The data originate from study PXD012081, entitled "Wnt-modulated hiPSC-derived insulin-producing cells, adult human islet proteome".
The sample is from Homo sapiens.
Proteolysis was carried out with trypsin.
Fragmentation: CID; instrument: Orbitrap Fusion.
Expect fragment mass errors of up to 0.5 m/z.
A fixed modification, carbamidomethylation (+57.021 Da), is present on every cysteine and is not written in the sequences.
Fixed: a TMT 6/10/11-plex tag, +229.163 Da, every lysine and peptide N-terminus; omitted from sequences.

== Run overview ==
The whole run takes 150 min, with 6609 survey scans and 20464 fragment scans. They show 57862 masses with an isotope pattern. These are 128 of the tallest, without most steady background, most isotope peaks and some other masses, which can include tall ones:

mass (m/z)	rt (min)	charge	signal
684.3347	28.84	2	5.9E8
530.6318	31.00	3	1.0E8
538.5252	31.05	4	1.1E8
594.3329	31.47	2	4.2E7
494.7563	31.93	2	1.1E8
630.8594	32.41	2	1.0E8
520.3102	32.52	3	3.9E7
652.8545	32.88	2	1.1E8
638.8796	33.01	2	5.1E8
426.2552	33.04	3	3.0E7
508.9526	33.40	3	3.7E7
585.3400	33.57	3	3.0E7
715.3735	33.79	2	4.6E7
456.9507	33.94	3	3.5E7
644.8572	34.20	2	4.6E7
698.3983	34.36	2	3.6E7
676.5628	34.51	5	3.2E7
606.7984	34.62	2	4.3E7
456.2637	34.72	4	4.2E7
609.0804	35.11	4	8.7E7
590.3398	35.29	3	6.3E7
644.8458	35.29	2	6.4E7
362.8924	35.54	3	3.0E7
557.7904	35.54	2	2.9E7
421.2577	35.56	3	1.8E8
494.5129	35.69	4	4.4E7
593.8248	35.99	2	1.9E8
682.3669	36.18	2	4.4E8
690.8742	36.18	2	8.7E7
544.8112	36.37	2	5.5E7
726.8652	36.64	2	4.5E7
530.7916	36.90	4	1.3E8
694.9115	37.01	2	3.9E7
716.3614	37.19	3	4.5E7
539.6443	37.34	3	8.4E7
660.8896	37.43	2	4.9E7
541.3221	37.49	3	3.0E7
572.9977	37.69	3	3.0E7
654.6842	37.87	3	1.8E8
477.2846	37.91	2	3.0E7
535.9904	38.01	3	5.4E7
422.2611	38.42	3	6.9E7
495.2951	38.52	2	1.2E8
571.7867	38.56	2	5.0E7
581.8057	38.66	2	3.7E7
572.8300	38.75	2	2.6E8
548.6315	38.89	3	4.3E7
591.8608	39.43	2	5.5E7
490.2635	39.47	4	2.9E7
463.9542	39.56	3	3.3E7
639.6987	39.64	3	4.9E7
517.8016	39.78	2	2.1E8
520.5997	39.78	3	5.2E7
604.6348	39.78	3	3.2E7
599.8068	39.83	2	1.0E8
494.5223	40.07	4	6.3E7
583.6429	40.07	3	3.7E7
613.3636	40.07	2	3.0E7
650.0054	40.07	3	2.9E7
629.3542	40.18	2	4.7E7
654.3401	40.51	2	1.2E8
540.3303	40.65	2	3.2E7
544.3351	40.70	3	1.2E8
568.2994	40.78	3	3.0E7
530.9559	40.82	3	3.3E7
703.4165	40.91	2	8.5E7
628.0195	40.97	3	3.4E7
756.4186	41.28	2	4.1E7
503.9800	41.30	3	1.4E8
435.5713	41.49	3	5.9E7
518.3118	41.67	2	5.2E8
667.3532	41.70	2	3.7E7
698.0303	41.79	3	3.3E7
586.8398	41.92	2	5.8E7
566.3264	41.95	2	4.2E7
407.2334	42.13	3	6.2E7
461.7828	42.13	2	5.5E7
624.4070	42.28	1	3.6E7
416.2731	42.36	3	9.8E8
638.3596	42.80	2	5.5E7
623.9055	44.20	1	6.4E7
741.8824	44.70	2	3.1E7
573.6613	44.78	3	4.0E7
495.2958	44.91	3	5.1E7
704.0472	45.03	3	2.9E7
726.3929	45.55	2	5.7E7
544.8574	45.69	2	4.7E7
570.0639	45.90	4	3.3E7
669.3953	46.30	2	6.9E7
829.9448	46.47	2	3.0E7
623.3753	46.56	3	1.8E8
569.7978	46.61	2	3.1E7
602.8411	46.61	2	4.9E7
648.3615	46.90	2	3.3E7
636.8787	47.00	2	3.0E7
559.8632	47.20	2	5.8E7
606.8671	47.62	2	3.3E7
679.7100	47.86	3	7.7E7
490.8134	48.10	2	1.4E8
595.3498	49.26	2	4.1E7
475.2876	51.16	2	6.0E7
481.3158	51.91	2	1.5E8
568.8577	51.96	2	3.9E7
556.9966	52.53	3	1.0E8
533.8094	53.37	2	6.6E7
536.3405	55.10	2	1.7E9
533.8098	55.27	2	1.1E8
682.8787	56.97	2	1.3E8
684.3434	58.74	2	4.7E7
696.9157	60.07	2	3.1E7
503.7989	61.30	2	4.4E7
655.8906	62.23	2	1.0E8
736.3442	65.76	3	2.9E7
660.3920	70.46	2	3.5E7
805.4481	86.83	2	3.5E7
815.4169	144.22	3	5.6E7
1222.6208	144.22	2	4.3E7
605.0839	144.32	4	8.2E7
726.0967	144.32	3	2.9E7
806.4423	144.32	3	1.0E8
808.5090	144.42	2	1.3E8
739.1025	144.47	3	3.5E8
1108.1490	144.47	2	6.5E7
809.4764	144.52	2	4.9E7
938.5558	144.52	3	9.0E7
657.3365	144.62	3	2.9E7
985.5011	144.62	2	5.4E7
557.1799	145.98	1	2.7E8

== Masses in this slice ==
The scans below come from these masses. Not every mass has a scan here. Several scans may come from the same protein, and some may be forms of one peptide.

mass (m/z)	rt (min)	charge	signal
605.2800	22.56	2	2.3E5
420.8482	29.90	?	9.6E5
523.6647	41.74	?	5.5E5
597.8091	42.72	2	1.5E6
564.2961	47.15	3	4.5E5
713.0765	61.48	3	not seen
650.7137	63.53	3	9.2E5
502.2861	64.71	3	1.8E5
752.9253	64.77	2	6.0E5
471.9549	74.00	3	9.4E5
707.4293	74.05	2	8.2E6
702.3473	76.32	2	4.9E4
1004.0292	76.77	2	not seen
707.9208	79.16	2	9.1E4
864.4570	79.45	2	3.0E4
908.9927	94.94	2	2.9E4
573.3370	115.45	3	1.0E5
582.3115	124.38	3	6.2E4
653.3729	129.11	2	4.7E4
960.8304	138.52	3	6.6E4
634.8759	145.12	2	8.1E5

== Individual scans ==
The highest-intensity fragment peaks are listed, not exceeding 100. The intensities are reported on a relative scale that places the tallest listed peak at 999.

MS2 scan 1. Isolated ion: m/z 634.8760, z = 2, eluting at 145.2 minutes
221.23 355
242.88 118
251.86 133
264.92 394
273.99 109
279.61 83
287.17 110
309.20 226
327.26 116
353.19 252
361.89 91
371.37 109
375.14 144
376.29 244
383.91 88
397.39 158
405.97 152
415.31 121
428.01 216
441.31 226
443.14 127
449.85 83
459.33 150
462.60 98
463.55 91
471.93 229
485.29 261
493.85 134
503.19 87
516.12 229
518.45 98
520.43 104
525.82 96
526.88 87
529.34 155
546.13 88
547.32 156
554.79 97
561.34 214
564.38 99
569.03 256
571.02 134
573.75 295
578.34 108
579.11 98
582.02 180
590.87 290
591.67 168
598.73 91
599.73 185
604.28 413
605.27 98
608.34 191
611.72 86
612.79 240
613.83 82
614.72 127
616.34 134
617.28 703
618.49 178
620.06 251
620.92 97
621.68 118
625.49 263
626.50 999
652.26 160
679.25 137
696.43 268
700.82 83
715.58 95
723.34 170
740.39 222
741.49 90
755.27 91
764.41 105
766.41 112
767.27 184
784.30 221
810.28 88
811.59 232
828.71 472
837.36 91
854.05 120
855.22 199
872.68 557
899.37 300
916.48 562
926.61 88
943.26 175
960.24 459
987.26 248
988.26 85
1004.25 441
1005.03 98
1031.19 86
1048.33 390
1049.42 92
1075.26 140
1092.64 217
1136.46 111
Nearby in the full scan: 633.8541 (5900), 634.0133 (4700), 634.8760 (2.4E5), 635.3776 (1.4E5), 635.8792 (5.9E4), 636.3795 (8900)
First choice: unassigned

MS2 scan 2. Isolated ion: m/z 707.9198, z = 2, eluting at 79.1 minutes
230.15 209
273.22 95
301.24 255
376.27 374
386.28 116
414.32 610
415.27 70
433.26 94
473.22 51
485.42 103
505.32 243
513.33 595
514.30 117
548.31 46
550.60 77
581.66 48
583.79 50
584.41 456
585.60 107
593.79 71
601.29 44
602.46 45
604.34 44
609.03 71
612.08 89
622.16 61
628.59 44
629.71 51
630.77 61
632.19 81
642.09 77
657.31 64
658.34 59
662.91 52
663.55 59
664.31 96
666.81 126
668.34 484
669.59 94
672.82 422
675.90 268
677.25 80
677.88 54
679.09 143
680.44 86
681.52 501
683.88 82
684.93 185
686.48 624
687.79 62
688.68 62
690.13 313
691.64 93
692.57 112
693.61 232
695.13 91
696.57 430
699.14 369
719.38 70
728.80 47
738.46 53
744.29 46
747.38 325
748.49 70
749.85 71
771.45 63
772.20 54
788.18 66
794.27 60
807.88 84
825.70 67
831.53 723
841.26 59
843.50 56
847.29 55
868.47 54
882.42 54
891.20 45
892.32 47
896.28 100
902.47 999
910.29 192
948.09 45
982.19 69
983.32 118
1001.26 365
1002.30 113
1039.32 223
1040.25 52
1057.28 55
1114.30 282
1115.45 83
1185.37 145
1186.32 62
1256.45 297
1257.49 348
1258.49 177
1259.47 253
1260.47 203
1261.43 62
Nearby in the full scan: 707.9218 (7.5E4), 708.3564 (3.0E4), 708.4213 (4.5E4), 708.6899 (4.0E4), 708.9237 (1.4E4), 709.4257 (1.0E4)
First choice: ALVAYYQ[Deamidated]K, 99%
Protein: Small ribosomal subunit protein uS9 (RPS16, P62249)
What each peak is:
376.27 → y1
505.32 → y2
668.34 → y3
831.53 → y4
902.47 → y5
301.24 → b1
414.32 → b2
513.33 → b3
584.41 → b4
747.38 → b5
273.22 → a1
386.28 → a2
485.42 → a3
699.14 → prec-H2O++
415.27 → b2 iso1
514.30 → b3 iso1
585.60 → b4 iso1
748.49 → b5 iso1

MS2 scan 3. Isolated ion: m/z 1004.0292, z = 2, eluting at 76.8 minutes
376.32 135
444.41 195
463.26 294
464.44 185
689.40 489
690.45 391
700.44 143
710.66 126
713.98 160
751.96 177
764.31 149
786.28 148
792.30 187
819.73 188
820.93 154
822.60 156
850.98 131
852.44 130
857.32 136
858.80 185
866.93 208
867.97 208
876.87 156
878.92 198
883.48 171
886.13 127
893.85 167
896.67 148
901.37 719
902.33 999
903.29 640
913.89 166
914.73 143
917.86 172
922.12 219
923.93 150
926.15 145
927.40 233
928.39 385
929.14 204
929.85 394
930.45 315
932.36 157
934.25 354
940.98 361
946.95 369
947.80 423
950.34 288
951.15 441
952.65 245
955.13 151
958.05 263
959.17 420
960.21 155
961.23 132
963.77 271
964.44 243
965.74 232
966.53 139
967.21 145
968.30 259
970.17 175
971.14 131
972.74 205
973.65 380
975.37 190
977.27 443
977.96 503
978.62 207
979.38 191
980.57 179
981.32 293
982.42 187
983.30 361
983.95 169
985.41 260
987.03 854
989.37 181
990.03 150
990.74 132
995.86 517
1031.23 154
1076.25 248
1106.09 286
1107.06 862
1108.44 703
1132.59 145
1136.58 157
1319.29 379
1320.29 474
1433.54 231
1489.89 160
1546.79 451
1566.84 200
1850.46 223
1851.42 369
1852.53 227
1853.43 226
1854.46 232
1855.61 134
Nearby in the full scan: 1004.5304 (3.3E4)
First choice: SGEQCSVEPDLISK, 90%
Protein: Integrator complex subunit 1 (INTS1, Q8N201)
What each peak is:
376.32 → y1
463.26 → y2
689.40 → y4
901.37 → y6
977.27 → b7
786.28 → y5-H2O
883.48 → y6-H2O
995.86 → prec-NH3++

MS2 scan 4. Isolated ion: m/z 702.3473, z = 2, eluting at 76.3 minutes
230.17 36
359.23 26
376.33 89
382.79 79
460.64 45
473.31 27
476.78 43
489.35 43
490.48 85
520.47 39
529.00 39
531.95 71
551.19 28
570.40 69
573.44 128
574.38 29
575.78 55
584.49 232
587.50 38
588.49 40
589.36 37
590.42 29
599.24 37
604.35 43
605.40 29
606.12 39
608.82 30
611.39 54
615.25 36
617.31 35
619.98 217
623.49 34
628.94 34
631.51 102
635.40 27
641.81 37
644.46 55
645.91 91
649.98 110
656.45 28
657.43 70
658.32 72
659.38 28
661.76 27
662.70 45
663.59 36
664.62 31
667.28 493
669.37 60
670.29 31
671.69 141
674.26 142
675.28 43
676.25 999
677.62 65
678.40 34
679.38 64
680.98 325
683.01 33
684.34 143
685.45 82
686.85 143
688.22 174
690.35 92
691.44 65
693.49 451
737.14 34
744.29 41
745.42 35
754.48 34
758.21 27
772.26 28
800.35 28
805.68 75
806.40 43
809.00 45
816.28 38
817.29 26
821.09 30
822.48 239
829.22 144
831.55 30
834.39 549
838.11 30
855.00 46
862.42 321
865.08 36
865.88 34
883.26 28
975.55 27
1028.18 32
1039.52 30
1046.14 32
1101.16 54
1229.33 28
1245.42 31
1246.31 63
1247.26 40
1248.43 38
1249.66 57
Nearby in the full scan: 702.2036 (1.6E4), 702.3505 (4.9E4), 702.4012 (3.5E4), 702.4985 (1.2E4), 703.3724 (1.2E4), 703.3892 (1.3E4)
First choice: unknown

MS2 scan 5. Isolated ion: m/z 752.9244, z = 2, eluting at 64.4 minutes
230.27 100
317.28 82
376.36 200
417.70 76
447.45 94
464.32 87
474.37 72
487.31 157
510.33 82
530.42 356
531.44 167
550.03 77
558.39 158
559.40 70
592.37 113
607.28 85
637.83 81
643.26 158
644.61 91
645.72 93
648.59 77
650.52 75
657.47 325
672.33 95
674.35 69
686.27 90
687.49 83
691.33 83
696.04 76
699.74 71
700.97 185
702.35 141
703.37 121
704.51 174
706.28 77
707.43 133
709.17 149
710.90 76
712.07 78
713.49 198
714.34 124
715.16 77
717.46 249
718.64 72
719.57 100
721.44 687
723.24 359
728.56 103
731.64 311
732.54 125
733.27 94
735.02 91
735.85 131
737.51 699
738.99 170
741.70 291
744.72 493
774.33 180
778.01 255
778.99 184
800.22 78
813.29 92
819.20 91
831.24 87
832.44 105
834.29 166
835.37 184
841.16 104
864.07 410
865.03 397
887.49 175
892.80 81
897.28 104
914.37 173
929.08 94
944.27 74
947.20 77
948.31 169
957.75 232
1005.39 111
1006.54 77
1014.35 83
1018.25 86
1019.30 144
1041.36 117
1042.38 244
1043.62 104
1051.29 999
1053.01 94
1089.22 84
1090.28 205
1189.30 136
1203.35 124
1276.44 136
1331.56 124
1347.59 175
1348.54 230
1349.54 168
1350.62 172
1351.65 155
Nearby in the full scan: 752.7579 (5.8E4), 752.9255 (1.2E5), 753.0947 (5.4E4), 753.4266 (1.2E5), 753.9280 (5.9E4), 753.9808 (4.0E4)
First choice: SFQNQIAAIQR, 90%
Protein: Integrator complex subunit 1 (INTS1, Q8N201)
What each peak is:
487.31 → y4
558.39 → y5
317.28 → b1
464.32 → b2
592.37 → b3
706.28 → b4
834.29 → b5
559.40 → y5 iso1

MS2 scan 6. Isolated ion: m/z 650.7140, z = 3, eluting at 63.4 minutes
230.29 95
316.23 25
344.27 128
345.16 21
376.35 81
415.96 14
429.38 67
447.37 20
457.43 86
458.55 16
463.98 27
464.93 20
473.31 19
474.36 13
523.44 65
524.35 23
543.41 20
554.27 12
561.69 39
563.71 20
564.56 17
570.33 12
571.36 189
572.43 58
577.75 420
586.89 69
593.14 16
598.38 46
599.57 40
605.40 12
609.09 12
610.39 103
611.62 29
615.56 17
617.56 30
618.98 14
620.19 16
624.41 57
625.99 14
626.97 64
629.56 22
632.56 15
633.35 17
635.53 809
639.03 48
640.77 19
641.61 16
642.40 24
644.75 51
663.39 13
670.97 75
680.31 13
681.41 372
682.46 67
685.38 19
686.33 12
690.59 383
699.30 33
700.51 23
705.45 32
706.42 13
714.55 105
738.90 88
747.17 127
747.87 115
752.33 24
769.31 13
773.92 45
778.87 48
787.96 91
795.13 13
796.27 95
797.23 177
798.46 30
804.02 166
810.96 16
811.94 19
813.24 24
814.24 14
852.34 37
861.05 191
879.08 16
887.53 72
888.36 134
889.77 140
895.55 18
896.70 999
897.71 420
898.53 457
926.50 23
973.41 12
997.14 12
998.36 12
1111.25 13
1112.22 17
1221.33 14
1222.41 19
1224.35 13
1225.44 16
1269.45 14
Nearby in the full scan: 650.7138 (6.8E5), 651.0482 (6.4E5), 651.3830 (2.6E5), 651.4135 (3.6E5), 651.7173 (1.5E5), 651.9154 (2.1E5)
First choice: NINPEKDASFK, 99%
Protein: ELMO domain-containing protein 2 (ELMOD2, Q8IZ81)
What each peak is:
376.35 → y1
523.44 → y2
610.39 → y3
681.41 → y4
690.59 → y8++
747.87 → y9++
804.02 → y10++
344.27 → b1
457.43 → b2
571.36 → b3
635.53 → b7++
670.97 → b8++
714.55 → b9++
787.96 → b10++
705.45 → b9-H2O++
316.23 → a1
429.38 → a2
543.41 → a3
577.75 → b6++ or y6++
738.90 → y9-NH3++ or y9-H2O++
458.55 → b2 iso1
524.35 → y2 iso1
572.43 → b3 iso1
682.46 → y4 iso1

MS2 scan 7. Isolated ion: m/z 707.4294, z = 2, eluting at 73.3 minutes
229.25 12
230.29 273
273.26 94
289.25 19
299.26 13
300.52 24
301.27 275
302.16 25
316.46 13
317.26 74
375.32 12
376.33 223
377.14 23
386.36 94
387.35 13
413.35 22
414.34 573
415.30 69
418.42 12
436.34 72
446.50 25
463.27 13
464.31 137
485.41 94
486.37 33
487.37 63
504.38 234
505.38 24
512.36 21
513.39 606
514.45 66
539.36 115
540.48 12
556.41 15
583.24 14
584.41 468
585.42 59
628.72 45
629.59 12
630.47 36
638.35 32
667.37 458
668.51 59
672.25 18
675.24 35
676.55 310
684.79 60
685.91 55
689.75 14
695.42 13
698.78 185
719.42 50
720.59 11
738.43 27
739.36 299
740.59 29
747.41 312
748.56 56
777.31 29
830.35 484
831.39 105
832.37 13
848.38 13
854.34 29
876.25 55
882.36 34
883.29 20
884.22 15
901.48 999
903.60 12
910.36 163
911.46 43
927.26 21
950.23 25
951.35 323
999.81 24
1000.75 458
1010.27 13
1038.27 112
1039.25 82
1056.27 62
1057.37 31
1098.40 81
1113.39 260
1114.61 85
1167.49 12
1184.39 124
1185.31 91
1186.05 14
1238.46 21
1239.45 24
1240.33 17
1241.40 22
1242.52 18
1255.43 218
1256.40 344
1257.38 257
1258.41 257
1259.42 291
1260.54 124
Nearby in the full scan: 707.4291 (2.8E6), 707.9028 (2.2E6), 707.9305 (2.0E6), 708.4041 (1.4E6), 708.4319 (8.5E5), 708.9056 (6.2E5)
Against scan 2, the neutral mass is about 0.98 Da lighter. The peaks in common include that scan's b1, b2, b3, b4, b5 and y1.
First choice: ALVAYYQK, 99%
Protein: Small ribosomal subunit protein uS9 (RPS16, P62249)
What each peak is:
376.33 → y1
504.38 → y2
667.37 → y3
830.35 → y4
901.48 → y5
1000.75 → y6
301.27 → b1
414.34 → b2
513.39 → b3
584.41 → b4
747.41 → b5
487.37 → y2-NH3
273.26 → a1
386.36 → a2
485.41 → a3
377.14 → y1 iso1
415.30 → b2 iso1
505.38 → y2 iso1
514.45 → b3 iso1
585.42 → b4 iso1
668.51 → y3 iso1
748.56 → b5 iso1
831.39 → y4 iso1

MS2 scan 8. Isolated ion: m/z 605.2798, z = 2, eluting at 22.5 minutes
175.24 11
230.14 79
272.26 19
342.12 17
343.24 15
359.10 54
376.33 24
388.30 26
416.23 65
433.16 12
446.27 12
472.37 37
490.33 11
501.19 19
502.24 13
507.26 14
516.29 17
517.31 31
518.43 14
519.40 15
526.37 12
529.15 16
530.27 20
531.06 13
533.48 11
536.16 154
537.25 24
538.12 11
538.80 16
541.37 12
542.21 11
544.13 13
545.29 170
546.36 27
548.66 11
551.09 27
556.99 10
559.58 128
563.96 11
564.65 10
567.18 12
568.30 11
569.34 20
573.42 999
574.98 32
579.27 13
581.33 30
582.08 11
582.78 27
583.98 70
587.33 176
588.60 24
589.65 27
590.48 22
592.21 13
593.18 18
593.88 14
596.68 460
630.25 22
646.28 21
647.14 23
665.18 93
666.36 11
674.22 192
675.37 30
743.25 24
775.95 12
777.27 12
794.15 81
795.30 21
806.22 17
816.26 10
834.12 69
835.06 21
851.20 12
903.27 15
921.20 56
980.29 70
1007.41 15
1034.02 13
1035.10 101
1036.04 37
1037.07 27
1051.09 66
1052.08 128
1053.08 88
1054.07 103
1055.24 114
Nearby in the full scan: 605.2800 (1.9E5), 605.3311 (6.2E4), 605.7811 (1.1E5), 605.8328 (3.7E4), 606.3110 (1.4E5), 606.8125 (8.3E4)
First choice: WEECSNR, 99%
Protein: Starch-binding domain-containing protein 1 (STBD1, O95210)
What each peak is:
536.16 → y4
665.18 → y5
794.15 → y6
416.23 → b1
545.29 → b2
674.22 → b3
834.12 → b4
921.20 → b5
1035.10 → b6
359.10 → y3-NH3
647.14 → y5-H2O
388.30 → a1
517.31 → a2
646.28 → a3
537.25 → y4 iso1
546.36 → b2 iso1
666.36 → y5 iso1
675.37 → b3 iso1
795.30 → y6 iso1
835.06 → b4 iso1
1036.04 → b6 iso1

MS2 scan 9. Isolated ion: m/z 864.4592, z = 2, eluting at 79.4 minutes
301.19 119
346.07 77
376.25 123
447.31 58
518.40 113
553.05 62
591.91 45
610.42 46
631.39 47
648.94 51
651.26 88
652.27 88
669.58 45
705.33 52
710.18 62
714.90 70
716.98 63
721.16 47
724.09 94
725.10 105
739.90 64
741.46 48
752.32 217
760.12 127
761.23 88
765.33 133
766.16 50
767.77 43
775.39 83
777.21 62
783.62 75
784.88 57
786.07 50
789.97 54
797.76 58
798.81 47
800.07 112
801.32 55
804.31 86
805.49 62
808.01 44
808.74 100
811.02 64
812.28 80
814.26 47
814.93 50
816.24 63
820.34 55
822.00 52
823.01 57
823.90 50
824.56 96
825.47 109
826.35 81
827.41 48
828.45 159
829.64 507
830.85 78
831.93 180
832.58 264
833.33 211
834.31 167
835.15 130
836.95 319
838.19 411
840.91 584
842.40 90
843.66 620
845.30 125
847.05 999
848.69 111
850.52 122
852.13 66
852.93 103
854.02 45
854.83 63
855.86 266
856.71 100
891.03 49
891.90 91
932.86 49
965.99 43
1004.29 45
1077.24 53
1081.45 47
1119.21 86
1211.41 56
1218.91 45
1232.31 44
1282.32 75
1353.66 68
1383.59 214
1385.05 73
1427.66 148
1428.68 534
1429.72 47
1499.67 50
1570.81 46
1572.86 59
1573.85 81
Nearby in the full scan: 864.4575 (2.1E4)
First choice: APVLNLNQGMDNGR, 90%
Protein: Starch-binding domain-containing protein 1 (STBD1, O95210)
What each peak is:
346.07 → y3
777.21 → y7
1427.66 → y13
301.19 → b1
610.42 → b4
631.39 → y6-H2O

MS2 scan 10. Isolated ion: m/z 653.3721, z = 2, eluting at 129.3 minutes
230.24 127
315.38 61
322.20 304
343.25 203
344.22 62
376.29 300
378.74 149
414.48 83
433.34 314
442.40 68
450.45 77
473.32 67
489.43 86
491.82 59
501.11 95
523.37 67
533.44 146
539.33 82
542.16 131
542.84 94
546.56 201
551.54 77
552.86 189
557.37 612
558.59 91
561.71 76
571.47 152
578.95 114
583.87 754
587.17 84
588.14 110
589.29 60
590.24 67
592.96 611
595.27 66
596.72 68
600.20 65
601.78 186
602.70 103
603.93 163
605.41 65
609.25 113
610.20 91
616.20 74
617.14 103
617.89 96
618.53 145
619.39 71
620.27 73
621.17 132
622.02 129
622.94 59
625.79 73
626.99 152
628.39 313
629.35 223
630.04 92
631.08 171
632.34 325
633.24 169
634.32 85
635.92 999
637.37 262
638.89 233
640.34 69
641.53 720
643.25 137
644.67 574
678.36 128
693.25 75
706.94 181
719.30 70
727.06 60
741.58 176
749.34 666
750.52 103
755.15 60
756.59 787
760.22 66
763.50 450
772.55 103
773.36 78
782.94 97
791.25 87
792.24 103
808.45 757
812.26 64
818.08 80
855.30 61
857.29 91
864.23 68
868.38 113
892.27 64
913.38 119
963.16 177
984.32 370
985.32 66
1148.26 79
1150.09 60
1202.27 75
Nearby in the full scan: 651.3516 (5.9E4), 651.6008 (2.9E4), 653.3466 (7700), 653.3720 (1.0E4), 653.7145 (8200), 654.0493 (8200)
First choice: IVDALNEFR, 99%
Protein: Folliculin-interacting protein 1 (FNIP1, Q8TF40)
What each peak is:
322.20 → y2
678.36 → y5
749.34 → y6
343.25 → b1
442.40 → b2
557.37 → b3
628.39 → b4
741.58 → b5
539.33 → b3-H2O
315.38 → a1
644.67 → prec-H2O++
750.52 → y6 iso1

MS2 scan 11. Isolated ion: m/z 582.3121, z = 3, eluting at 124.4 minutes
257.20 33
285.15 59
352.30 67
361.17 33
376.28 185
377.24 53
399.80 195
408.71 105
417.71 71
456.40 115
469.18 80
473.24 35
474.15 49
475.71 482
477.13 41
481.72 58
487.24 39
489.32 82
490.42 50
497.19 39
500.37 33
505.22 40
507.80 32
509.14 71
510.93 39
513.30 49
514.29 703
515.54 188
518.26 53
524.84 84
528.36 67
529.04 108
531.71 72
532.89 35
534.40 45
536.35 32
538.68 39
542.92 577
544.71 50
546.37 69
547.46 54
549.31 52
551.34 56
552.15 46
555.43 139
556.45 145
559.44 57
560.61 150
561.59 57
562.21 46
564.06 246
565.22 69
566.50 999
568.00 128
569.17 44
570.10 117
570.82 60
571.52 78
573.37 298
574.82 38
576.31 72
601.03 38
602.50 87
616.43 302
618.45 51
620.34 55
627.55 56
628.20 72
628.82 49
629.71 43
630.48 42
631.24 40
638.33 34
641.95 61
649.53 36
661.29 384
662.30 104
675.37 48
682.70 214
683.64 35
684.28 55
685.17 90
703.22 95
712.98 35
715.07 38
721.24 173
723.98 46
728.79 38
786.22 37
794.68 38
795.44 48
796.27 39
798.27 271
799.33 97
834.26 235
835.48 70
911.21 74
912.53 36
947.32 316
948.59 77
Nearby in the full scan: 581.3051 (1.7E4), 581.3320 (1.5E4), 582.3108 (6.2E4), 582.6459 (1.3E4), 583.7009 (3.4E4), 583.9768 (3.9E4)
First choice: MMQTILHFPQNR, 99%
Protein: Nucleolar pre-ribosomal-associated protein 1 (URB1, O60287)
What each peak is:
514.29 → y4
661.29 → y5
798.27 → y6
399.80 → y6++
456.40 → y7++
361.17 → b1
620.34 → b3
721.24 → b4
834.26 → b5
947.32 → b6
542.92 → b7++
616.43 → b8++
703.22 → b4-H2O
662.30 → y5 iso1
799.33 → y6 iso1

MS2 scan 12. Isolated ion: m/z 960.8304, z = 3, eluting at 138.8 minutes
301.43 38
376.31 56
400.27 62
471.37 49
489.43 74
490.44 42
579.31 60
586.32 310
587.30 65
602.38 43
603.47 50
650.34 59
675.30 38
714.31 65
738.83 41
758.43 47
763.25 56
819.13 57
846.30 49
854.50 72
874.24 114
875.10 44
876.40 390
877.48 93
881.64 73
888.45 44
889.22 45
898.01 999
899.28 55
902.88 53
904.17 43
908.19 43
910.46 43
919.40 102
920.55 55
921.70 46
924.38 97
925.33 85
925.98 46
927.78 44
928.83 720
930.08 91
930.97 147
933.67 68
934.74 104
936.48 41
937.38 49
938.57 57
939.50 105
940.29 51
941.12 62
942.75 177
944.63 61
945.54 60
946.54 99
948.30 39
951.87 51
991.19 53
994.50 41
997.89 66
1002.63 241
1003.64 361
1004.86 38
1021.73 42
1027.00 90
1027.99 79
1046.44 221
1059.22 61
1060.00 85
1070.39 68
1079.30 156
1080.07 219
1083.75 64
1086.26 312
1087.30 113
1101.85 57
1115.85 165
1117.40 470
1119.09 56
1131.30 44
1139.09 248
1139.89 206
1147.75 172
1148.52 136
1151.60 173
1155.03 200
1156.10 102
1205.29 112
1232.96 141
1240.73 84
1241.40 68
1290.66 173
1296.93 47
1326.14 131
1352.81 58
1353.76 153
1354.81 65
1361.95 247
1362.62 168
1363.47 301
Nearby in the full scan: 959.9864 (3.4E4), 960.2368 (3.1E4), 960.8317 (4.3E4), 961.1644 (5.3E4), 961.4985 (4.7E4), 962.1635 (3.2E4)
First choice: AVADQCPDSACKQDLLAYLQR, 99%
Protein: Catenin alpha-2 (CTNNA2, P26232)
What each peak is:
579.31 → y4
650.34 → y5
763.25 → y6
876.40 → y7
738.83 → y10++
854.50 → y12++
898.01 → y13++
1205.29 → y18++
1290.66 → y20++
400.27 → b2
471.37 → b3
586.32 → b4
714.31 → b5
874.24 → b6
1086.26 → b8
1060.00 → b15++
1115.85 → b16++
1151.60 → b17++
1232.96 → b18++
1353.76 → b20++
946.54 → y14-H2O++
1139.09 → y17-H2O++
587.30 → b4 iso1
875.10 → b6 iso1
877.48 → y7 iso1
1087.30 → b8 iso1

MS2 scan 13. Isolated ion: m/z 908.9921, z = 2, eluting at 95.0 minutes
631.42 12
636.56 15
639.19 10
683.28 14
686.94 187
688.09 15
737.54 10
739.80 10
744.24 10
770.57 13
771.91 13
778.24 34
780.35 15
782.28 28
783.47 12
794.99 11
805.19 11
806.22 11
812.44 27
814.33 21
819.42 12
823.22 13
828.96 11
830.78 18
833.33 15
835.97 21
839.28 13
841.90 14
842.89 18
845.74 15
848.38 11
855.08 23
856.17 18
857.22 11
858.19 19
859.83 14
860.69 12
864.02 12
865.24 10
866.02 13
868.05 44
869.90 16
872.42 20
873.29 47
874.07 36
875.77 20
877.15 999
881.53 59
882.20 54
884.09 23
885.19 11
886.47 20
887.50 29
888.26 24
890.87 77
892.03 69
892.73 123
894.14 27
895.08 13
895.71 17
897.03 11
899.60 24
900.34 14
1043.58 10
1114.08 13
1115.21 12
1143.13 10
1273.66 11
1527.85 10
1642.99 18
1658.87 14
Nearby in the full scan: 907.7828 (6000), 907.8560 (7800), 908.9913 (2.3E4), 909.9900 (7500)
First choice: no reliable match

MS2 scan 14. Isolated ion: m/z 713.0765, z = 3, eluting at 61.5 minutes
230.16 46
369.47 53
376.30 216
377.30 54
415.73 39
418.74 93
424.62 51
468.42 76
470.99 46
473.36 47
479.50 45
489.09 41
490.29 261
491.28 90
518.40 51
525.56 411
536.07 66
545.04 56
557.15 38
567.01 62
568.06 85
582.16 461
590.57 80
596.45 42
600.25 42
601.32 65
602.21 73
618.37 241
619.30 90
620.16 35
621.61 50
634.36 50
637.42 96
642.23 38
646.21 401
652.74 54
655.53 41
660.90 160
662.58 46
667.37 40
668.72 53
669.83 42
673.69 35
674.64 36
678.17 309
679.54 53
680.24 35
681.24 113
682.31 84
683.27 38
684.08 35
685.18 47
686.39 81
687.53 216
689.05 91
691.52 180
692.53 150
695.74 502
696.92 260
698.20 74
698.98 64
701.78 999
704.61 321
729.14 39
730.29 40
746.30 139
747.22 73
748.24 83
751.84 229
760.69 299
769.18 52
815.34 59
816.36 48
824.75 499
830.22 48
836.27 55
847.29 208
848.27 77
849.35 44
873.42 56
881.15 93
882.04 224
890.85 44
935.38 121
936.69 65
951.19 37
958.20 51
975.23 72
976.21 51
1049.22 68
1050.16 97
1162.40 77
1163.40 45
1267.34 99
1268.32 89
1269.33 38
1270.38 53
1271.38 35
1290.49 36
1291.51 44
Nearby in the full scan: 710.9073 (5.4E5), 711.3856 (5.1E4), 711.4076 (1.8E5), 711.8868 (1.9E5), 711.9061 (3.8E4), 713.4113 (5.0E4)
First choice: HIQEVVNLQTQQNK, 99%
Protein: Serine/threonine-protein kinase WNK3 (WNK3, Q9BYP7)
What each peak is:
376.30 → y1
490.29 → y2
618.37 → y3
746.30 → y4
847.29 → y5
836.27 → b5
418.74 → b5++
935.38 → b6
525.56 → b7++
582.16 → b8++
646.21 → b9++
760.69 → b11++
824.75 → b12++
687.53 → b10-H2O++
751.84 → b11-NH3++ or b11-H2O++
377.30 → y1 iso1
491.28 → y2 iso1
619.30 → y3 iso1
747.22 → y4 iso1
848.27 → y5 iso1

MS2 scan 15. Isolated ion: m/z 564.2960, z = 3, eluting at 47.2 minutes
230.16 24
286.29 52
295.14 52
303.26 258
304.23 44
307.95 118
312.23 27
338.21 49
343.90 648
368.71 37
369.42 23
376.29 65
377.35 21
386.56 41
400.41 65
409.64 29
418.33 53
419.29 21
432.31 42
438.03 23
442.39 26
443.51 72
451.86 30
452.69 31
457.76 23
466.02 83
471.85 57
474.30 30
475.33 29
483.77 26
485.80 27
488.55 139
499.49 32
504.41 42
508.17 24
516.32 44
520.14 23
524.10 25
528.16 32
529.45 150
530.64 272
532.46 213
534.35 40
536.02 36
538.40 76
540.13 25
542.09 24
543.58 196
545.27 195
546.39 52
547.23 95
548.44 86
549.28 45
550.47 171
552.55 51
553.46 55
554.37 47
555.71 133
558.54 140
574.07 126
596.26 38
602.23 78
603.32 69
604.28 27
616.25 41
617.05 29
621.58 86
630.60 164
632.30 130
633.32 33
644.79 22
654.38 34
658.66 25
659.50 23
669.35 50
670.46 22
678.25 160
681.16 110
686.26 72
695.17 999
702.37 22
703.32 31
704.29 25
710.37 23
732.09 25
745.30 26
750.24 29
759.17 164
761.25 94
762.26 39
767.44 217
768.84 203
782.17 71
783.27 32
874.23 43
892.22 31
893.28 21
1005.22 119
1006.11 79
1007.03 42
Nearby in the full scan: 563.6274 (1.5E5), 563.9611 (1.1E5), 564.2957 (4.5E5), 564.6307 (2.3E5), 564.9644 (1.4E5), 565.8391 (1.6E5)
First choice: RQGDLMESLEQR, 99%
Protein: Inhibitor of nuclear factor kappa-B kinase subunit alpha (CHUK, O15111)
What each peak is:
303.26 → y2
432.31 → y3
545.27 → y4
632.30 → y5
761.25 → y6
343.90 → b4++
466.02 → b6++
530.64 → b7++
574.07 → b8++
630.60 → b9++
695.17 → b10++
759.17 → b11++
621.58 → b9-H2O++
558.54 → prec-H2O+++
546.39 → y4 iso1
633.32 → y5 iso1
762.26 → y6 iso1

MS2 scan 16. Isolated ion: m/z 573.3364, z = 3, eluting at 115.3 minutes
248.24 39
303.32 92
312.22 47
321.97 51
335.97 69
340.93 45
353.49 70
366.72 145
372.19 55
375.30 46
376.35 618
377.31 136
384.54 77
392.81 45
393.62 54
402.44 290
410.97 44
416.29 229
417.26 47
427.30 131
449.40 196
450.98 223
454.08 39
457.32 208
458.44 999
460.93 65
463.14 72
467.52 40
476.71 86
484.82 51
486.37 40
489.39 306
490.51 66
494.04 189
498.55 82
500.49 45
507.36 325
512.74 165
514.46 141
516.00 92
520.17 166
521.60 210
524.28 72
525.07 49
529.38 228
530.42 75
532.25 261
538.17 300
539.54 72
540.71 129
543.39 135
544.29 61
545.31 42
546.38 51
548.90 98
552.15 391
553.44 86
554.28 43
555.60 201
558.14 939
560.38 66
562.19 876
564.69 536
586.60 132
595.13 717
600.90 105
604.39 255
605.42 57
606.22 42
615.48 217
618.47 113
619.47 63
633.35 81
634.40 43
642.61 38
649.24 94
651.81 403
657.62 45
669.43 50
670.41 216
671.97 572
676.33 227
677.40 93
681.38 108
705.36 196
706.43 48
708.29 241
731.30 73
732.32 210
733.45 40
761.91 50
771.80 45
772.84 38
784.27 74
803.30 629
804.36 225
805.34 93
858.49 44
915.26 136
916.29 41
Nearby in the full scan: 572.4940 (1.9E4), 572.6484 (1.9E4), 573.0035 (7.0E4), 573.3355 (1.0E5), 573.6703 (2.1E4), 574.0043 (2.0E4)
First choice: CGSVVAPITDLK, 99%
Protein: Inactive dipeptidyl peptidase 10 (DPP10, Q8N608)
What each peak is:
376.35 → y1
489.39 → y2
604.39 → y3
705.36 → y4
458.44 → y6++
494.04 → y7++
543.39 → y8++
633.35 → b4
732.32 → b5
803.30 → b6
402.44 → b6++
450.98 → b7++
507.36 → b8++
558.14 → b9++
671.97 → b11++
615.48 → b10++ or b4-H2O
377.31 → y1 iso1
490.51 → y2 iso1
605.42 → y3 iso1
634.40 → b4 iso1
706.43 → y4 iso1
733.45 → b5 iso1
804.36 → b6 iso1

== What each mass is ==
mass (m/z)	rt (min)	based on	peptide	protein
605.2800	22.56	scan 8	WEECSNR	STBD1
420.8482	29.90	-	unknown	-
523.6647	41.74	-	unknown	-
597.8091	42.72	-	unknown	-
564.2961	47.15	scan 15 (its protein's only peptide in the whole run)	RQGDLMESLEQR	CHUK (rests on one peptide)
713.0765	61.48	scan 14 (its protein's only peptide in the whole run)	HIQEVVNLQTQQNK	WNK3 (rests on one peptide)
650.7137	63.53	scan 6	NINPEKDASFK	ELMOD2
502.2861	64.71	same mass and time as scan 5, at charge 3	SFQNQIAAIQR	INTS1
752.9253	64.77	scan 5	SFQNQIAAIQR	INTS1
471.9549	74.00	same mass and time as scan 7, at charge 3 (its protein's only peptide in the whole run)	ALVAYYQK	RPS16 (rests on one peptide)
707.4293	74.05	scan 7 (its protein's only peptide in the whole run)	ALVAYYQK	RPS16 (rests on one peptide)
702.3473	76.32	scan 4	unknown	-
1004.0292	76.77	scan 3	SGEQCSVEPDLISK	INTS1
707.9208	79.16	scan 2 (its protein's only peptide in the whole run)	ALVAYYQ[Deamidated]K	RPS16 (rests on one peptide)
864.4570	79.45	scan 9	APVLNLNQGMDNGR	STBD1
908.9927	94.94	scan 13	unknown	-
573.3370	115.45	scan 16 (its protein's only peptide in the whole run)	CGSVVAPITDLK	DPP10 (rests on one peptide)
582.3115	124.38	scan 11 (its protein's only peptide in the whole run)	MMQTILHFPQNR	URB1 (rests on one peptide)
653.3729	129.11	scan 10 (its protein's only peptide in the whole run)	IVDALNEFR	FNIP1 (rests on one peptide)
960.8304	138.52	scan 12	AVADQCPDSACKQDLLAYLQR	CTNNA2
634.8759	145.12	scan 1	unknown	-

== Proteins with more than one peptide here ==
- Scans 3 and 5: 2 peptides of Integrator complex subunit 1 (INTS1, Q8N201). These scans cover residues 577-587 and 1530-1543 of its 2190 residues.
- Scans 8 and 9: 2 peptides of Starch-binding domain-containing protein 1 (STBD1, O95210). These scans cover residues 223-236 and 334-340 of its 358 residues.